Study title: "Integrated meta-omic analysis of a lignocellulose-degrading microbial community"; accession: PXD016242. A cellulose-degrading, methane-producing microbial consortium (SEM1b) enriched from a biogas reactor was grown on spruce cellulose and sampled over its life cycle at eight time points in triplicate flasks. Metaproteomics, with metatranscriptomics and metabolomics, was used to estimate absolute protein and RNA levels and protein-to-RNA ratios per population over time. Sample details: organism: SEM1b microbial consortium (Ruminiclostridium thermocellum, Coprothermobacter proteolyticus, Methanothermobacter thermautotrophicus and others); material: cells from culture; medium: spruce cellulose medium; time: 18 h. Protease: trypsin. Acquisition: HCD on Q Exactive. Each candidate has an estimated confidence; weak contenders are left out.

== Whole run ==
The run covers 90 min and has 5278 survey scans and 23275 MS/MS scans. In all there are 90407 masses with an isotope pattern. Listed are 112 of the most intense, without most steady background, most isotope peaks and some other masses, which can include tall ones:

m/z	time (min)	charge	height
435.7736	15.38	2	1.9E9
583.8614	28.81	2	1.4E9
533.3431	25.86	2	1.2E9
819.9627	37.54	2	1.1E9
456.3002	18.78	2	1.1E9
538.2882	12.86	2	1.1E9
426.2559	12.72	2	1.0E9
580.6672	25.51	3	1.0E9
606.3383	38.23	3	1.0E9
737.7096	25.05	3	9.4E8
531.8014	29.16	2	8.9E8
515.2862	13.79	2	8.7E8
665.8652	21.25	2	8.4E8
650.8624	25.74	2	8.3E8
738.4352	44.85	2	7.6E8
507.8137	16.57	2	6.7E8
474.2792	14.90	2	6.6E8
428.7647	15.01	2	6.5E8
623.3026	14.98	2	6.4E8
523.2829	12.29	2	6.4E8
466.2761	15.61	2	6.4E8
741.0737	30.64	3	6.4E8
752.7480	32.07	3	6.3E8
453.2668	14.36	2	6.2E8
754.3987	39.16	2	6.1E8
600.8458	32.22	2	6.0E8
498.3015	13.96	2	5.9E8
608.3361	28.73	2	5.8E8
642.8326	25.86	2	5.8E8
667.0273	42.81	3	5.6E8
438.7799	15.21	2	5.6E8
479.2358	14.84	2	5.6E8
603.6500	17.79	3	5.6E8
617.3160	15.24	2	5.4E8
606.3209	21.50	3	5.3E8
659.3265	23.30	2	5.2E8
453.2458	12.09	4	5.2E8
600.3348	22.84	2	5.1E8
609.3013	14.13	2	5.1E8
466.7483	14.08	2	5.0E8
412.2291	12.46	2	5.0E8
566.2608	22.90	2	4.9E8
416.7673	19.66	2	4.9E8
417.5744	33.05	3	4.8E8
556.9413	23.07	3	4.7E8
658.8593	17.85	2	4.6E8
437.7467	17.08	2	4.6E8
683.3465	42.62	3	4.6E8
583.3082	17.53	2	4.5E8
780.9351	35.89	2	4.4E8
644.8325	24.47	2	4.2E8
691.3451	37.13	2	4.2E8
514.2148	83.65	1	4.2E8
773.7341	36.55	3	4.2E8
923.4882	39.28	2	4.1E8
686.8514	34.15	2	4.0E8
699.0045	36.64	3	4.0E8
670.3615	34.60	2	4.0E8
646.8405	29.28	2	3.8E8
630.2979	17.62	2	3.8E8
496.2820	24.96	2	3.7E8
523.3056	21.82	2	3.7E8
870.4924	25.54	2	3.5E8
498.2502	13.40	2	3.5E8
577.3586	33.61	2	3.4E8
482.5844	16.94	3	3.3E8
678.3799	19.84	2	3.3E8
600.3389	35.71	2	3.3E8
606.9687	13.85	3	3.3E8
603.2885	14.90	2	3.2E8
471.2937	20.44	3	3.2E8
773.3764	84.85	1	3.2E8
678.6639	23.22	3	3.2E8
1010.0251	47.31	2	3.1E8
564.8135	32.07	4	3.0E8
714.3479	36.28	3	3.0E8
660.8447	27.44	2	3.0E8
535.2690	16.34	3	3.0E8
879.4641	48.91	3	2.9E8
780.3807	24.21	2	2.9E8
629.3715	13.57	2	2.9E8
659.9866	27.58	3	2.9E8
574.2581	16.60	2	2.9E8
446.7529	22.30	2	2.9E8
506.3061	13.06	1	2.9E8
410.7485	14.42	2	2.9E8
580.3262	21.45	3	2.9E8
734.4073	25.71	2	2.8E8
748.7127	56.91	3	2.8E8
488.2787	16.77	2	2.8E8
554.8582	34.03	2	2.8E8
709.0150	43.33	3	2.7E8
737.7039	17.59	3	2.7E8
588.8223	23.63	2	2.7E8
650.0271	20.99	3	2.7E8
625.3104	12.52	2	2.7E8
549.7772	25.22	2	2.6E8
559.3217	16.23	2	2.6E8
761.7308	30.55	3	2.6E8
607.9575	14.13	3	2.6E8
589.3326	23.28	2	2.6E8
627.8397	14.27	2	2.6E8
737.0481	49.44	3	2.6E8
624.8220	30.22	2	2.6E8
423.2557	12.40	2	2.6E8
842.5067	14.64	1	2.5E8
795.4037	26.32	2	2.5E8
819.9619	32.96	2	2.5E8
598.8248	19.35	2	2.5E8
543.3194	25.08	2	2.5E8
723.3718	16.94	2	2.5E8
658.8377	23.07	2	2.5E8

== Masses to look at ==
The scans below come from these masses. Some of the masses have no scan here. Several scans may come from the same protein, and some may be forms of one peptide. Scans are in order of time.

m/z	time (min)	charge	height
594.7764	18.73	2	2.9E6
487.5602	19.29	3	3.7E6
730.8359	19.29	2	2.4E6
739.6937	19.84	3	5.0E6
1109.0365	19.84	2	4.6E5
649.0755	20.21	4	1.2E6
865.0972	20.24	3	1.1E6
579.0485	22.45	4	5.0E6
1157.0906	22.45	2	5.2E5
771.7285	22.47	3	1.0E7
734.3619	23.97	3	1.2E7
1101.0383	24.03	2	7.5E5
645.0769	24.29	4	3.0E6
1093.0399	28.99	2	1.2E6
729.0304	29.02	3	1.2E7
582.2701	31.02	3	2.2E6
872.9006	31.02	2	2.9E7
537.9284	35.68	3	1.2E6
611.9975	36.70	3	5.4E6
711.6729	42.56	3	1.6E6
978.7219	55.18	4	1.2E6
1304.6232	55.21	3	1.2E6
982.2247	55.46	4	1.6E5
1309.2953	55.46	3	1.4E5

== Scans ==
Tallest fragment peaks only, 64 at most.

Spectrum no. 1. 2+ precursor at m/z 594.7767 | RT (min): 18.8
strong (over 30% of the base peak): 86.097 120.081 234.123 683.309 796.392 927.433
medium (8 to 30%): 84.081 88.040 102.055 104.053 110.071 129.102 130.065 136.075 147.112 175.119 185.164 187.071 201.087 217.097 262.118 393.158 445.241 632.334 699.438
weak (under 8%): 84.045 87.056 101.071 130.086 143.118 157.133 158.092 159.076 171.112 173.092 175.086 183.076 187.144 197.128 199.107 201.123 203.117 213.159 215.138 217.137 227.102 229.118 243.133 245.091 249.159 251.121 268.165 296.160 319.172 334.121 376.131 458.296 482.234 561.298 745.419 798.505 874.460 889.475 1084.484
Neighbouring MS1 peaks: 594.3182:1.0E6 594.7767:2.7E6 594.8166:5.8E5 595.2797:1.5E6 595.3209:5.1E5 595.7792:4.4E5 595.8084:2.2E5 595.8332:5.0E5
What it could be:
1. NFMLSNYGSR (99%)
Source protein: Putative Zn-dependent protease (tldD, L7VQ05, Thermoclostridium stercorarium)
Peaks accounted for: 86.097 (Imm-L/I) | 234.123 (a2) | 120.081 (Imm-F) | 927.433 (y8) | 796.392 (y7) | 683.309 (y6) | 262.118 (b2) | 104.053 (Imm-M) | 393.158 (b3) | 136.075 (Imm-Y) | 175.119 (y1) | 319.172 (y3) | 376.131 (b3-NH3) | 245.091 (b2-NH3) | 201.123 (int(LS)) | 482.234 (y4) | 87.056 (a1) | 158.092 (y1-NH3)

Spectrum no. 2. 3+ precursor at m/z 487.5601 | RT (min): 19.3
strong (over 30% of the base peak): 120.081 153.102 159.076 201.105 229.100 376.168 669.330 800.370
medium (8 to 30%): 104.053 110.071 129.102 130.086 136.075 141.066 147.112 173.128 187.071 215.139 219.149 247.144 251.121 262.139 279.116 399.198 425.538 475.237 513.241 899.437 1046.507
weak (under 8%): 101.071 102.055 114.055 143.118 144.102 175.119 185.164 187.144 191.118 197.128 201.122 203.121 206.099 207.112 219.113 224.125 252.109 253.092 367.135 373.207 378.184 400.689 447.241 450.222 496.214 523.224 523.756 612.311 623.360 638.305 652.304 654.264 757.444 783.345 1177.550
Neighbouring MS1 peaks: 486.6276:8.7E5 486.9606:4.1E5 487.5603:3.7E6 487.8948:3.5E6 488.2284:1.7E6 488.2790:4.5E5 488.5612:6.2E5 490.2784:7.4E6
What it could be:
1. DAPMFVMGVNHDK (99%)
Source protein: Glyceraldehyde-3-phosphate dehydrogenase (Cthe_0137, A3DBP9, Acetivibrio thermocellus)
Peaks accounted for: 159.076 (a2) | 201.105 (int(PM-CO)) | 229.100 (int(PM)) | 120.081 (Imm-F) | 800.370 (y7) | 376.168 (int(PMF)) | 669.330 (y6) | 219.149 (int(FV-CO)) | 104.053 (Imm-M) | 187.071 (b2) | 251.121 (int(MF-CO)) | 129.102 (y1-H2O) | 513.241 (y4) | 147.112 (y1) | 1046.507 (y9) | 399.198 (y3) | 279.116 (int(MF)) | 899.437 (y8) | 110.071 (Imm-H) | 475.237 (int(PMFV)) | 262.139 (y2) | 247.144 (int(FV)) | 425.538 (y11(3+)) | 130.086 (y1-NH3) | 253.092 (int(HD)) | 252.109 (int(NH)) | 496.214 (y4-NH3) | 783.345 (y7-NH3) | 400.689 (y7(2+)) | 523.756 (y9(2+)) | 367.135 (int(NHD)) | 378.184 (int(MFV)) | 652.304 (y6-NH3) | 1177.550 (y10) | 612.311 (y5) | 450.222 (y8(2+))

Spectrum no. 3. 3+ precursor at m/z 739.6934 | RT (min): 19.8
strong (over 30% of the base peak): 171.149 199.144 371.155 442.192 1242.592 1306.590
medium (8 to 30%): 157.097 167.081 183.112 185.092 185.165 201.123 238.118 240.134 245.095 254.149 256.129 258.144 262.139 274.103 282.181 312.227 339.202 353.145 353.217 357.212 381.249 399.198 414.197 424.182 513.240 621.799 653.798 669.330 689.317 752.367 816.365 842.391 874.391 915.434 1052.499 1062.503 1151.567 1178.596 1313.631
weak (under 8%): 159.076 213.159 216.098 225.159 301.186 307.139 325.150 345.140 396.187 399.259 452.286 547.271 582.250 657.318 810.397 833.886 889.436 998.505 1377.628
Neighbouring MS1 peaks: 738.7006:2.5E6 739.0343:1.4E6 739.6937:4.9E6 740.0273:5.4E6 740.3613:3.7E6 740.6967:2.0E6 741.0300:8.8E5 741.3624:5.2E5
Relative to scan 2, the neutral mass is about 756.40 Da heavier. Recurring here: that scan's y2, y3, y4 and y6.
What it could be:
1. VVISAPSADAPM[Oxidation]FVM[Oxidation]GVNHDK (99%)
Source protein: Glyceraldehyde-3-phosphate dehydrogenase (Cthe_0137, A3DBP9, Acetivibrio thermocellus)
Peaks accounted for: 199.144 (b2) | 171.149 (a2) | 371.155 (int(PSAD)) | 1242.592 (y11-CH4SO) | 442.192 (int(PSADA)) | 1306.590 (y11) | 874.391 (y16(2+)) | 842.391 (y16-CH4SO(2+)) | 183.112 (int(IS-H2O)) | 653.798 (y11(2+)) | 669.330 (y6) | 816.365 (y7) | 238.118 (int(SAP-H2O)) | 513.240 (y4) | 621.799 (y11-CH4SO(2+)) | 185.092 (int(PS)) | 256.129 (int(SAP)) | 399.198 (y3) | 752.367 (y7-CH4SO) | 312.227 (b3) | 201.123 (int(IS)) | 381.249 (b4-H2O) | 167.081 (int(PS-H2O)) | 245.095 (int(PM[Oxidation])) | 185.165 (int(VI-CO)) | 915.434 (y8) | 274.103 (int(SAD)) | 1313.631 (y12-CH4SO) | 262.139 (y2) | 1062.503 (y9) | 689.317 (y12(2+)) | 157.097 (int(GV)) | 1377.628 (y12) | 998.505 (y9-CH4SO) | 452.286 (b5-H2O) | 213.159 (int(VI)) | 159.076 (int(SA)) | 345.140 (int(SADA)) | 399.259 (b4) | 657.318 (y12-CH4SO(2+))

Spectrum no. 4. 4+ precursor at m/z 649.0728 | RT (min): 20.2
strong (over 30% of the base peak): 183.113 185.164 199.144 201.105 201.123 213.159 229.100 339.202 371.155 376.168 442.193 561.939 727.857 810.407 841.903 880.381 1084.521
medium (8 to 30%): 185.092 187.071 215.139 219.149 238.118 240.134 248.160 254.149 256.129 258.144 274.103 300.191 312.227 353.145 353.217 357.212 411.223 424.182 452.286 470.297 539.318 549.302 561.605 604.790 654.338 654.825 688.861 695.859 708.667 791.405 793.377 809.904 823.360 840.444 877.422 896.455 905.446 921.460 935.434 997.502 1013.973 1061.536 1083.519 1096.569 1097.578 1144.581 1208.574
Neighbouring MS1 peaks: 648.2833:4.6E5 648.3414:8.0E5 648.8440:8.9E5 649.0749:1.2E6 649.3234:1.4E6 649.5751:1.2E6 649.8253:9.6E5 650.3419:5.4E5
Against scan 3, the neutral mass is about 376.20 Da heavier. Shared peaks include scan 3's b2 and b3. Moved by the same mass, divided by the ion's charge: that scan's y11(2+) to 841.903 (y14(2+) here), y12(2+) to 877.422 (y15(2+) here).
What it could be:
1. VVISAPSADAPMFVM[Oxidation]GVNHDKYTK (99%)
Source protein: Glyceraldehyde-3-phosphate dehydrogenase (Cthe_0137, A3DBP9, Acetivibrio thermocellus)
Peaks accounted for: 371.155 (int(PSAD)) | 199.144 (b2) | 841.903 (y14(2+)) | 442.193 (int(PSADA)) | 376.168 (int(PMF)) | 727.857 (y12(2+)) | 561.939 (y14(3+) isotope) | 810.407 (y14-CH4SO(2+) isotope) | 1061.536 (y9) | 809.904 (y14-CH4SO(2+)) | 411.223 (y3) | 452.286 (b5-H2O) | 248.160 (y2) | 905.446 (y7) | 539.318 (y4) | 793.377 (y13(2+)) | 470.297 (b5) | 238.118 (int(SAP-H2O)) | 561.605 (y14(3+)) | 695.859 (y12-CH4SO(2+)) | 1208.574 (y10) | 654.338 (y5) | 708.667 (y19(3+)) | 256.129 (int(SAP)) | 877.422 (y15(2+)) | 791.405 (y6) | 604.790 (y10(2+)) | 1013.973 (y18(2+)) | 1083.519 (b21-NH3(2+)) | 300.191 (int(VIS)) | 274.103 (int(SAD)) | 312.227 (b3) | 840.444 (b9)

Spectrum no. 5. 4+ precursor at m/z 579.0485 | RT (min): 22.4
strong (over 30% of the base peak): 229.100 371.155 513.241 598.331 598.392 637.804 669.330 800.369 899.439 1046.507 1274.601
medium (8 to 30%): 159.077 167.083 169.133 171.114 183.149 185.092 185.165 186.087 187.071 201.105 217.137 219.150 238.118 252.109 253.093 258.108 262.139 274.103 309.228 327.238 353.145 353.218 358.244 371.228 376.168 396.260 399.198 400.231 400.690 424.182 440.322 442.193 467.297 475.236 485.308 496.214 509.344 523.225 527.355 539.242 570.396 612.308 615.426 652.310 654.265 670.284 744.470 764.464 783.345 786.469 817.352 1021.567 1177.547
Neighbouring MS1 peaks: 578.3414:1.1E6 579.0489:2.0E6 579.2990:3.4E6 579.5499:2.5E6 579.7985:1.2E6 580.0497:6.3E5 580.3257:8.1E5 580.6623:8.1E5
Against scan 2, the neutral mass is about 852.51 Da heavier. The peaks in common include scan 2's y4, y5, y6, y7, y7(2+), y8, y9 and y10.
What it could be:
1. KVVISAPSADAPMFVMGVNHDK (99%)
Source protein: Glyceraldehyde-3-phosphate dehydrogenase (Cthe_0137, A3DBP9, Acetivibrio thermocellus)
Peaks accounted for: 800.369 (y7) | 669.330 (y6) | 598.392 (b6) | 899.439 (y8) | 1046.507 (y9) | 637.804 (y11(2+)) | 371.155 (int(PSAD)) | 513.241 (y4) | 229.100 (int(PM)) | 1274.601 (y11) | 442.193 (int(PSADA)) | 376.168 (int(PMF)) | 201.105 (int(PM-CO)) | 399.198 (y3) | 274.103 (int(SAD)) | 509.344 (b5-H2O) | 440.322 (b4) | 570.396 (a6) | 258.108 (int(ADA)) | 327.238 (b3) | 539.242 (int(PSADAP)) | 527.355 (b5) | 187.071 (int(AD)) | 159.077 (int(SA)) | 400.690 (y7(2+)) | 1177.547 (y10) | 764.464 (b8-H2O) | 167.083 (int(PS-H2O)) | 783.345 (y7-NH3) | 1021.567 (b11-H2O) | 371.228 (int(VISA)) | 262.139 (y2) | 475.236 (int(PMFV)) | 612.308 (y5) | 185.092 (int(PS)) | 309.228 (b3-H2O) | 253.093 (int(HD)) | 652.310 (y6-NH3) | 496.214 (y4-NH3) | 252.109 (int(NH))

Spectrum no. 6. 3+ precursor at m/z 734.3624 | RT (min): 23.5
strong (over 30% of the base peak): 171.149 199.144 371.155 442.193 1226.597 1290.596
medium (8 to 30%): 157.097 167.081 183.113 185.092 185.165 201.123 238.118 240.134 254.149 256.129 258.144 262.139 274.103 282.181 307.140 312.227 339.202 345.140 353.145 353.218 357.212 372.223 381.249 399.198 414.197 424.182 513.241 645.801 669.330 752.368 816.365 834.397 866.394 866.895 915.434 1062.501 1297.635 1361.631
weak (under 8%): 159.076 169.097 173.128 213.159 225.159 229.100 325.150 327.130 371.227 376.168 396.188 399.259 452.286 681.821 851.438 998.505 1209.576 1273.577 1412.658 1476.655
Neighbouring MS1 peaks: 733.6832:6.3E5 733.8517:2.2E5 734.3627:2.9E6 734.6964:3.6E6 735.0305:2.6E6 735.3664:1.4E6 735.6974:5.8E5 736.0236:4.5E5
Relative to scan 3, the neutral mass is about 15.99 Da lighter. Recurring here: that scan's b4, y2, y3, y4, y6, y7, y8 and y9. Moved by the same mass, divided by the ion's charge: that scan's y11 to 1290.596, y11(2+) to 645.801, y12 to 1361.631, y16(2+) to 866.394.
What it could be:
1. VVISAPSADAPMFVM[Oxidation]GVNHDK (99%)
Source protein: Glyceraldehyde-3-phosphate dehydrogenase (Cthe_0137, A3DBP9, Acetivibrio thermocellus)
Peaks accounted for: 199.144 (b2) | 171.149 (a2) | 371.155 (int(PSAD)) | 1290.596 (y11) | 442.193 (int(PSADA)) | 1226.597 (y11-CH4SO) | 866.895 (y16(2+) isotope) | 238.118 (int(SAP-H2O)) | 183.113 (int(IS-H2O)) | 185.092 (int(PS)) | 513.241 (y4) | 669.330 (y6) | 866.394 (y16(2+)) | 816.365 (y7) | 256.129 (int(SAP)) | 167.081 (int(PS-H2O)) | 645.801 (y11(2+)) | 201.123 (int(IS)) | 399.198 (y3) | 915.434 (y8) | 1361.631 (y12) | 381.249 (b4-H2O) | 274.103 (int(SAD)) | 752.368 (y7-CH4SO) | 1062.501 (y9) | 157.097 (int(GV)) | 312.227 (b3) | 834.397 (y16-CH4SO(2+)) | 1297.635 (y12-CH4SO) | 262.139 (y2) | 185.165 (int(VI-CO)) | 345.140 (int(SADA)) | 1476.655 (y13) | 159.076 (int(SA)) | 851.438 (y8-CH4SO) | 229.100 (int(PM)) | 998.505 (y9-CH4SO) | 376.168 (int(PMF)) | 452.286 (b5-H2O) | 1412.658 (y13-CH4SO) | 399.259 (b4) | 213.159 (int(VI)) | 169.097 (int(AP)) | 1273.577 (y11-NH3) | 173.128 (int(IS-CO)) | 371.227 (int(VISA))

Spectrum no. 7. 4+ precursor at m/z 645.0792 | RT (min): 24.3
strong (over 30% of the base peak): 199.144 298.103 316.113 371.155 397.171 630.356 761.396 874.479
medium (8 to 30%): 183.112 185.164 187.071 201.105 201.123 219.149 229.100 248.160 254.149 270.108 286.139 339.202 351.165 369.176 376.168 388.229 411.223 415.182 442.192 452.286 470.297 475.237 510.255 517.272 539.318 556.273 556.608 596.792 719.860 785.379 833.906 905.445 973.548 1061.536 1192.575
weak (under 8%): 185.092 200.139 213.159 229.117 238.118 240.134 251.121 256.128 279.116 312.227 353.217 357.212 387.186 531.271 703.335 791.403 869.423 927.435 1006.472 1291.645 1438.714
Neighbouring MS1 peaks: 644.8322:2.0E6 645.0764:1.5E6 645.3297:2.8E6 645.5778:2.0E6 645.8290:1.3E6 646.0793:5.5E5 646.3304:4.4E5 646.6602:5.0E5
Relative to scan 4, the neutral mass is about 15.97 Da lighter. Shared peaks include scan 4's b3, b5, y2, y3, y4, y6, y7 and y9. Moved by the same mass, divided by the ion's charge: that scan's y10 to 1192.575, y10(2+) to 596.792, y12(2+) to 719.860, y13(2+) to 785.379, y14(2+) to 833.906.
What it could be:
1. VVISAPSADAPMFVMGVNHDKYTK (99%)
Source protein: Glyceraldehyde-3-phosphate dehydrogenase (Cthe_0137, A3DBP9, Acetivibrio thermocellus)
Peaks accounted for: 371.155 (int(PSAD)) | 199.144 (b2) | 833.906 (y14(2+)) | 1192.575 (y10) | 376.168 (int(PMF)) | 1061.536 (y9) | 719.860 (y12(2+)) | 442.192 (int(PSADA)) | 596.792 (y10(2+)) | 785.379 (y13(2+)) | 452.286 (b5-H2O) | 248.160 (y2) | 556.608 (y14(3+) isotope) | 905.445 (y7) | 539.318 (y4) | 470.297 (b5) | 475.237 (int(PMFV)) | 411.223 (y3) | 556.273 (y14(3+)) | 238.118 (int(SAP-H2O)) | 1291.645 (y11) | 869.423 (y15(2+)) | 791.403 (y6) | 703.335 (y19(3+)) | 256.128 (int(SAP)) | 1438.714 (y12) | 312.227 (b3) | 531.271 (y9(2+))
Probable second peptide in the scan: EGEVLMLENVR (2+), giving 187.071 (b2) | 316.113 (b3) | 388.229 (y3) | 415.182 (b4) | 517.272 (y4) | 630.356 (y5) | 761.396 (y6) | 874.479 (y7) | 973.548 (y8)

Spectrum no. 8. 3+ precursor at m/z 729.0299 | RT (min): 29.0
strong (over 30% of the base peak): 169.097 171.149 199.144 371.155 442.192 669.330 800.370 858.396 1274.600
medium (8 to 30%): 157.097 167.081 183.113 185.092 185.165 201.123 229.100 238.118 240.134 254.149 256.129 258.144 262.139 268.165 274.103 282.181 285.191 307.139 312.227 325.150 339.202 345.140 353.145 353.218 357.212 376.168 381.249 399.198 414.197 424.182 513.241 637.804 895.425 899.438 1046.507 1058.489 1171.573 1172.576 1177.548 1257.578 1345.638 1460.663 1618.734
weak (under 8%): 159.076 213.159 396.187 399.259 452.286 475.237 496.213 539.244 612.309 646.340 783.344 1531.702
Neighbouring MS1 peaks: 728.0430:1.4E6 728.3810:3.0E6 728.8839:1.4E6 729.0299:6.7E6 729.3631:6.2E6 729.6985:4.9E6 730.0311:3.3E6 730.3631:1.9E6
Relative to scan 6, the neutral mass is about 16.00 Da lighter. Shared peaks include scan 6's b2, b3, b4, y2, y3, y4 and y6. Shifted by that mass, divided by the ion's charge: that scan's y7 to 800.370, y8 to 899.438, y9 to 1046.507, y11 to 1274.600, y11(2+) to 637.804.
What it could be:
1. VVISAPSADAPMFVMGVNHDK (99%)
Source protein: Glyceraldehyde-3-phosphate dehydrogenase (Cthe_0137, A3DBP9, Acetivibrio thermocellus)
Peaks accounted for: 171.149 (a2) | 199.144 (b2) | 1274.600 (y11) | 371.155 (int(PSAD)) | 800.370 (y7) | 442.192 (int(PSADA)) | 669.330 (y6) | 169.097 (int(AP)) | 858.396 (y16(2+)) | 899.438 (y8) | 513.241 (y4) | 238.118 (int(SAP-H2O)) | 185.092 (int(PS)) | 183.113 (int(IS-H2O)) | 1046.507 (y9) | 1345.638 (y12) | 256.129 (int(SAP)) | 1460.663 (y13) | 167.081 (int(PS-H2O)) | 399.198 (y3) | 381.249 (b4-H2O) | 157.097 (int(GV)) | 637.804 (y11(2+)) | 312.227 (b3) | 1257.578 (y11-NH3) | 1177.548 (y10) | 201.123 (int(IS)) | 376.168 (int(PMF)) | 274.103 (int(SAD)) | 229.100 (int(PM)) | 185.165 (int(VI-CO)) | 1618.734 (y15) | 262.139 (y2) | 345.140 (int(SADA)) | 159.076 (int(SA)) | 452.286 (b5-H2O) | 783.344 (y7-NH3) | 475.237 (int(PMFV)) | 1531.702 (y14) | 496.213 (y4-NH3) | 539.244 (int(PSADAP)) | 612.309 (y5) | 399.259 (b4) | 213.159 (int(VI))

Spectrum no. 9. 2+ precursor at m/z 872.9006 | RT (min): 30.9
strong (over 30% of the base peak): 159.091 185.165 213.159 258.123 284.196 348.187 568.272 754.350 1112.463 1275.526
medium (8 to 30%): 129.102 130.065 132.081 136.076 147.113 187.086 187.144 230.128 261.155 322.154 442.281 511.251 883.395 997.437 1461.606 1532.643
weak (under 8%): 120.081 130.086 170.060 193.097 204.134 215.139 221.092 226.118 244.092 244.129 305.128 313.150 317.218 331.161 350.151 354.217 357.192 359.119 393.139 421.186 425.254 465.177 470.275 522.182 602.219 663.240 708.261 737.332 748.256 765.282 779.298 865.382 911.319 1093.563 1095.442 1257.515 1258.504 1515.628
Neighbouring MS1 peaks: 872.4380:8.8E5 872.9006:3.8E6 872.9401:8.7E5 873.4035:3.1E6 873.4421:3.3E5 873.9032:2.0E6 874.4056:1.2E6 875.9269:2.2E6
What it could be:
1. LVAWYDNEWGYSNK (99%)
Source protein: Glyceraldehyde-3-phosphate dehydrogenase (Cthe_0137, A3DBP9, Acetivibrio thermocellus)
Peaks accounted for: 185.165 (a2) | 213.159 (b2) | 159.091 (Imm-W) | 1275.526 (y10) | 568.272 (y5) | 258.123 (int(AW)) | 284.196 (b3) | 1112.463 (y9) | 754.350 (y6) | 348.187 (y3) | 230.128 (int(AW-CO)) | 1532.643 (y12) | 997.437 (y8) | 136.076 (Imm-Y) | 129.102 (y1-H2O) | 511.251 (y4) | 1461.606 (y11) | 261.155 (y2) | 322.154 (int(WY-CO)) | 442.281 (a4) | 883.395 (y7) | 147.113 (y1) | 421.186 (int(AWY)) | 522.182 (int(YDNE)) | 359.119 (int(DNE)) | 470.275 (b4) | 1258.504 (y10-NH3) | 357.192 (int(VAW)) | 244.092 (int(NE)) | 244.129 (y2-NH3) | 130.086 (y1-NH3) | 331.161 (y3-NH3) | 465.177 (int(WYD)) | 1095.442 (y9-NH3) | 350.151 (int(WY)) | 1515.628 (y12-NH3) | 221.092 (int(GY)) | 865.382 (y7-H2O) | 193.097 (int(GY-CO)) | 393.139 (int(YDN)) | 1257.515 (y10-H2O)

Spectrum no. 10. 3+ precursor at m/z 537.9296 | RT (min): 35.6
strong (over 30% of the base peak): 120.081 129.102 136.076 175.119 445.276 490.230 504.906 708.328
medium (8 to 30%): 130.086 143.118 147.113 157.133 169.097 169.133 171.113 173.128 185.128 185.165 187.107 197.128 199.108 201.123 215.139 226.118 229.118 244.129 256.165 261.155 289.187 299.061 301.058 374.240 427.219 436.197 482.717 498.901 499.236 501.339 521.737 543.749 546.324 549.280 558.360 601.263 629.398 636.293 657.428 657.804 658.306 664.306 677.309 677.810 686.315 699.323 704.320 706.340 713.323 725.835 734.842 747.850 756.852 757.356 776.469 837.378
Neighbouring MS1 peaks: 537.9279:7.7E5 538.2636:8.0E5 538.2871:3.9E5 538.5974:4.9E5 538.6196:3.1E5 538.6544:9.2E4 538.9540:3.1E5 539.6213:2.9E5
What it could be:
1. VPTLDVSVVDLTC[Carbamidomethyl]R with a calcium ion in place of two protons (+37.947 Da); the site is not settled (90%)
Source protein: Glyceraldehyde-3-phosphate dehydrogenase (Cthe_0137, A3DBP9, Acetivibrio thermocellus)
Peaks accounted for: 504.906 (y13(3+)) | 708.328 (y12(2+)) | 175.119 (y1) | 549.280 (y4) | 664.306 (y5) | 757.356 (y13(2+) isotope) | 169.133 (a2) | 756.852 (y13(2+)) | 197.128 (b2) | 436.197 (y3) | 699.323 (y12-H2O(2+)) | 658.306 (y11(2+) isotope) | 657.804 (y11(2+)) | 747.850 (y13-H2O(2+)) | 601.263 (y10(2+))

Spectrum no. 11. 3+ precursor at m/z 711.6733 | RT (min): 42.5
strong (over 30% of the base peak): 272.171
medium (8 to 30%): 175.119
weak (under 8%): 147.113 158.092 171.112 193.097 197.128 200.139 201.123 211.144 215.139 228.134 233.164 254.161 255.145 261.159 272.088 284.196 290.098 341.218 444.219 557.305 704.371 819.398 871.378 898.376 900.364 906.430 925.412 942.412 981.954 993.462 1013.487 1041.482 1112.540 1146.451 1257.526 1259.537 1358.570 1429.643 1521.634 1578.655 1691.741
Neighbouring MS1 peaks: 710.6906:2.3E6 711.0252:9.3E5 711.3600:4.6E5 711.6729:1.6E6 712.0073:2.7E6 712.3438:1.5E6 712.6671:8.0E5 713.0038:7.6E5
What it could be:
1. GILGYTEDAVVSSDFIGDPR + a sodium ion in place of a proton (+21.982 Da) (site open) (90%)
Source protein: Glyceraldehyde-3-phosphate dehydrogenase (Cthe_0137, A3DBP9, Acetivibrio thermocellus)
Peaks accounted for: 272.171 (y2) | 175.119 (y1) | 171.112 (b2) | 255.145 (y2-NH3) | 1041.482 (b10) | 942.412 (b9) | 993.462 (y9) | 444.219 (y4) | 871.378 (b8) | 704.371 (y6) | 1013.487 (a10) | 557.305 (y5) | 925.412 (y17(2+)) | 906.430 (y8) | 254.161 (y2-H2O) | 819.398 (y7) | 1429.643 (b14) | 290.098 (int(SSD)) | 158.092 (y1-NH3) | 261.159 (int(FI)) | 233.164 (int(FI-CO)) | 341.218 (b4) | 284.196 (b3) | 981.954 (y18(2+)) | 272.088 (int(SSD-H2O))

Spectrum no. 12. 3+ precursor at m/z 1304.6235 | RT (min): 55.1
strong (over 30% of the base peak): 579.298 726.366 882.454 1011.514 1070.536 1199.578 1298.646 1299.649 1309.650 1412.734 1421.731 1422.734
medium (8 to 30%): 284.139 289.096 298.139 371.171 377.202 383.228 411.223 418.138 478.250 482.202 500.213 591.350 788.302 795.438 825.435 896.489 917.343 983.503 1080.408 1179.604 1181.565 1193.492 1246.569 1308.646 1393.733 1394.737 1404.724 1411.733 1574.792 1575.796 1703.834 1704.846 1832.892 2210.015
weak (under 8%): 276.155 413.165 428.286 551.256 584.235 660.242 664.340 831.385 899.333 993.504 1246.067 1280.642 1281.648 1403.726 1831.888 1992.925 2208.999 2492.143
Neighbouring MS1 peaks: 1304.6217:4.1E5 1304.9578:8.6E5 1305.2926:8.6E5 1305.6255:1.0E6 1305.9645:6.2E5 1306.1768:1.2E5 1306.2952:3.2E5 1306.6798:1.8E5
What it could be:
1. KISVYGFTDPAEIPWSEC[Carbamidomethyl]GAEYIVESTGVFTTTEK (99%)
Source protein: Glyceraldehyde-3-phosphate dehydrogenase (Cthe_0137, A3DBP9, Acetivibrio thermocellus)
Peaks accounted for: 1422.734 (b13 isotope) | 1421.731 (b13) | 1299.649 (y12 isotope) | 1298.646 (y12) | 1011.514 (b9) | 726.366 (y6) | 1199.578 (y11) | 1070.536 (y10) | 1309.650 (b12 isotope) | 579.298 (y5) | 1412.734 (y13 isotope) | 882.454 (y8) | 1308.646 (b12) | 478.250 (y4) | 1575.796 (y14 isotope) | 1411.733 (y13) | 284.139 (int(PW)) | 983.503 (y9) | 1704.846 (b15) | 298.139 (int(PAE)) | 1574.792 (y14) | 377.202 (y3) | 500.213 (int(PWSE)) | 1246.569 (y22(2+) isotope) | 411.223 (int(PAEI)) | 1181.565 (y11-H2O) | 1703.834 (y15) | 1404.724 (b13-H2O isotope) | 371.171 (int(PWS)) | 289.096 (int(C[Carbamidomethyl]GA)) | 795.438 (b7) | 1832.892 (y17 isotope) | 418.138 (int(EC[Carbamidomethyl]GA)) | 1394.737 (a13 isotope) | 591.350 (b5) | 1393.733 (a13) | 825.435 (y7) | 1179.604 (b11) | 896.489 (b8) | 1403.726 (b13-H2O) | 660.242 (int(PWSEC[Carbamidomethyl])) | 1831.888 (y17) | 1281.648 (y12-H2O isotope) | 428.286 (b4) | 993.504 (b9-H2O) | 276.155 (y2) | 413.165 (int(DPAE)) | 1246.067 (y22(2+)) | 1280.642 (y12-H2O)

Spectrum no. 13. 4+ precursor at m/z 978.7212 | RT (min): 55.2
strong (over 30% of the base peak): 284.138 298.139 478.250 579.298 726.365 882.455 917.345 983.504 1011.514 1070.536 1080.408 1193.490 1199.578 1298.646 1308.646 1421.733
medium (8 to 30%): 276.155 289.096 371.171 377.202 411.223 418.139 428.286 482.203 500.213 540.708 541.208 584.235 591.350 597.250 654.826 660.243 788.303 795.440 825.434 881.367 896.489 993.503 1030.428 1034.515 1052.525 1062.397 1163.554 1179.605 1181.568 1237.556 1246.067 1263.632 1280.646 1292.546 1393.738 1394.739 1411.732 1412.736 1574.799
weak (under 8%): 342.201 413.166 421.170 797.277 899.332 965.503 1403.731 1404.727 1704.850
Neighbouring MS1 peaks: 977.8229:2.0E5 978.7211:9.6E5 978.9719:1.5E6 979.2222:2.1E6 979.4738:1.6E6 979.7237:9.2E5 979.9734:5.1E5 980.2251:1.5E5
Same neutral mass as scan 12, at another charge and at about the same time. Shared peaks include that scan's y8, y9, y10, y11, y12, y13, y14 and y22(2+).
What it could be:
1. KISVYGFTDPAEIPWSEC[Carbamidomethyl]GAEYIVESTGVFTTTEK (99%)
Source protein: Glyceraldehyde-3-phosphate dehydrogenase (Cthe_0137, A3DBP9, Acetivibrio thermocellus)
Peaks accounted for: 882.455 (y8) | 1421.733 (b13) | 1308.646 (b12) | 726.365 (y6) | 1011.514 (b9) | 1199.578 (y11) | 1070.536 (y10) | 1298.646 (y12) | 298.139 (int(PAE)) | 579.298 (y5) | 983.504 (y9) | 478.250 (y4) | 284.138 (int(PW)) | 377.202 (y3) | 825.434 (y7) | 1179.605 (b11) | 654.826 (b12(2+)) | 500.213 (int(PWSE)) | 1181.568 (y11-H2O) | 371.171 (int(PWS)) | 795.440 (b7) | 1246.067 (y22(2+)) | 1412.736 (y13 isotope) | 411.223 (int(PAEI)) | 1411.732 (y13) | 1280.646 (y12-H2O) | 591.350 (b5) | 418.139 (int(EC[Carbamidomethyl]GA)) | 660.243 (int(PWSEC[Carbamidomethyl])) | 276.155 (y2) | 1394.739 (a13 isotope) | 1574.799 (y14) | 428.286 (b4) | 1393.738 (a13) | 896.489 (b8) | 1052.525 (y10-H2O) | 289.096 (int(C[Carbamidomethyl]GA)) | 1237.556 (y22-NH3(2+)) | 993.503 (b9-H2O) | 1704.850 (b15) | 413.166 (int(DPAE)) | 1404.727 (b13-H2O isotope) | 342.201 (int(IVE)) | 421.170 (int(GFTD)) | 1403.731 (b13-H2O)

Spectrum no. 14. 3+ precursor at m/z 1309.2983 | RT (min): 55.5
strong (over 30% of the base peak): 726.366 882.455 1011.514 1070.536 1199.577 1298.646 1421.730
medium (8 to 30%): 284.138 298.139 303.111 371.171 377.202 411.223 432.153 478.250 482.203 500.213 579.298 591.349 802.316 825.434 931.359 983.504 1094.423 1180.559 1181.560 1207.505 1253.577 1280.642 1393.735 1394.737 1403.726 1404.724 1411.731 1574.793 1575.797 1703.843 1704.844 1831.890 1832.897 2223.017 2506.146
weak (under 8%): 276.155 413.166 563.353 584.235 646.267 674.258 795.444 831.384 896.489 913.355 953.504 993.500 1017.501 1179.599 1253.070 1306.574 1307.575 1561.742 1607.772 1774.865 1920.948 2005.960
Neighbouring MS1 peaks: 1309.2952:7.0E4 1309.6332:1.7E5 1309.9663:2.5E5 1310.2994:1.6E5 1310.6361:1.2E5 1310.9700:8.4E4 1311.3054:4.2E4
Against scan 13, this peptide measures about 14.02 Da heavier. The peaks in common include that scan's y7, y8, y9, y10, y11, y12, y13 and y14. Shifted by that mass, divided by the ion's charge: that scan's y22(2+) to 1253.070.
What it could be:
1. KISVYGFTDPAEIPWSEC[Propionamide]GAEYIVESTGVFTTTEK (90%)
Source protein: Glyceraldehyde-3-phosphate dehydrogenase (Cthe_0137, A3DBP9, Acetivibrio thermocellus)
Peaks accounted for: 1421.730 (b13) | 1298.646 (y12) | 1199.577 (y11) | 726.366 (y6) | 1011.514 (b9) | 1070.536 (y10) | 882.455 (y8) | 579.298 (y5) | 1411.731 (y13) | 284.138 (int(PW)) | 1575.797 (y14 isotope) | 983.504 (y9) | 1574.793 (y14) | 298.139 (int(PAE)) | 1704.844 (y15 isotope) | 500.213 (int(PWSE)) | 478.250 (y4) | 1253.577 (y22(2+) isotope) | 1404.724 (b13-H2O isotope) | 1703.843 (y15) | 371.171 (int(PWS)) | 1832.897 (y17 isotope) | 377.202 (y3) | 411.223 (int(PAEI)) | 1181.560 (y11-H2O) | 1394.737 (a13 isotope) | 432.153 (int(EC[Propionamide]GA)) | 1403.726 (b13-H2O) | 1831.890 (y17) | 303.111 (int(C[Propionamide]GA)) | 591.349 (b5) | 1393.735 (a13) | 825.434 (y7) | 1280.642 (y12-H2O) | 1253.070 (y22(2+)) | 795.444 (b7) | 896.489 (b8) | 674.258 (int(PWSEC[Propionamide])) | 413.166 (int(DPAE)) | 1920.948 (b17) | 276.155 (y2) | 993.500 (b9-H2O) | 1774.865 (y16) | 1179.599 (b11) | 563.353 (a5)

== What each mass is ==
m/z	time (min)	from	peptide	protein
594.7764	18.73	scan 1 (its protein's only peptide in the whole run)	NFMLSNYGSR	tldD (rests on one peptide)
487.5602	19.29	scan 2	DAPMFVMGVNHDK	Glyceraldehyde-3-phosphate dehydrogenase (A3DBP9)
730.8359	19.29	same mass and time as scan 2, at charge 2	DAPMFVMGVNHDK	Glyceraldehyde-3-phosphate dehydrogenase (A3DBP9)
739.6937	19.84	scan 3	VVISAPSADAPM[Oxidation]FVM[Oxidation]GVNHDK	Glyceraldehyde-3-phosphate dehydrogenase (A3DBP9)
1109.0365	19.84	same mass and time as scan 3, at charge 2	VVISAPSADAPM[Oxidation]FVM[Oxidation]GVNHDK	Glyceraldehyde-3-phosphate dehydrogenase (A3DBP9)
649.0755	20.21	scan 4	VVISAPSADAPMFVM[Oxidation]GVNHDKYTK	Glyceraldehyde-3-phosphate dehydrogenase (A3DBP9)
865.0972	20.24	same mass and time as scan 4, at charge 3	VVISAPSADAPMFVM[Oxidation]GVNHDKYTK	Glyceraldehyde-3-phosphate dehydrogenase (A3DBP9)
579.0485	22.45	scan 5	KVVISAPSADAPMFVMGVNHDK	Glyceraldehyde-3-phosphate dehydrogenase (A3DBP9)
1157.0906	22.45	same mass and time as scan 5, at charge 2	KVVISAPSADAPMFVMGVNHDK	Glyceraldehyde-3-phosphate dehydrogenase (A3DBP9)
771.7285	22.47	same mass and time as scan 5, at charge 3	KVVISAPSADAPMFVMGVNHDK	Glyceraldehyde-3-phosphate dehydrogenase (A3DBP9)
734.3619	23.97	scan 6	VVISAPSADAPMFVM[Oxidation]GVNHDK	Glyceraldehyde-3-phosphate dehydrogenase (A3DBP9)
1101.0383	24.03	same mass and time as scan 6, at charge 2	VVISAPSADAPMFVM[Oxidation]GVNHDK	Glyceraldehyde-3-phosphate dehydrogenase (A3DBP9)
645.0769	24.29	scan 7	VVISAPSADAPMFVMGVNHDKYTK	Glyceraldehyde-3-phosphate dehydrogenase (A3DBP9)
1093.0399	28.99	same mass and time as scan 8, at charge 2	VVISAPSADAPMFVMGVNHDK	Glyceraldehyde-3-phosphate dehydrogenase (A3DBP9)
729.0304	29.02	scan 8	VVISAPSADAPMFVMGVNHDK	Glyceraldehyde-3-phosphate dehydrogenase (A3DBP9)
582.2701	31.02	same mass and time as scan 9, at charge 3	LVAWYDNEWGYSNK	Glyceraldehyde-3-phosphate dehydrogenase (A3DBP9)
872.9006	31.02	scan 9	LVAWYDNEWGYSNK	Glyceraldehyde-3-phosphate dehydrogenase (A3DBP9)
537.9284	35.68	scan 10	VPTLDVSVVDLTC[Carbamidomethyl]R, carrying a calcium ion in place of two protons (+37.947 Da) at an undetermined site	Glyceraldehyde-3-phosphate dehydrogenase (A3DBP9)
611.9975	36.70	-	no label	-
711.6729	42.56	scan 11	GILGYTEDAVVSSDFIGDPR and a sodium ion in place of a proton (+21.982 Da), position not fixed by the fragments	Glyceraldehyde-3-phosphate dehydrogenase (A3DBP9)
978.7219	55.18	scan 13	KISVYGFTDPAEIPWSEC[Carbamidomethyl]GAEYIVESTGVFTTTEK	Glyceraldehyde-3-phosphate dehydrogenase (A3DBP9)
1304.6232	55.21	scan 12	KISVYGFTDPAEIPWSEC[Carbamidomethyl]GAEYIVESTGVFTTTEK	Glyceraldehyde-3-phosphate dehydrogenase (A3DBP9)
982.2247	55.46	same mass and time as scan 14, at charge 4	KISVYGFTDPAEIPWSEC[Propionamide]GAEYIVESTGVFTTTEK	Glyceraldehyde-3-phosphate dehydrogenase (A3DBP9)
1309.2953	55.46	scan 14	KISVYGFTDPAEIPWSEC[Propionamide]GAEYIVESTGVFTTTEK	Glyceraldehyde-3-phosphate dehydrogenase (A3DBP9)

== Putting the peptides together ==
- Scans 2, 3, 4, 5, 6, 7, 8, 9, 10, 11, 12, 13 and 14: 8 peptides of Glyceraldehyde-3-phosphate dehydrogenase (Cthe_0137, A3DBP9, Acetivibrio thermocellus). These scans cover residues 72-106, 117-141, 234-247, 271-290 and 309-322 of its 336 residues.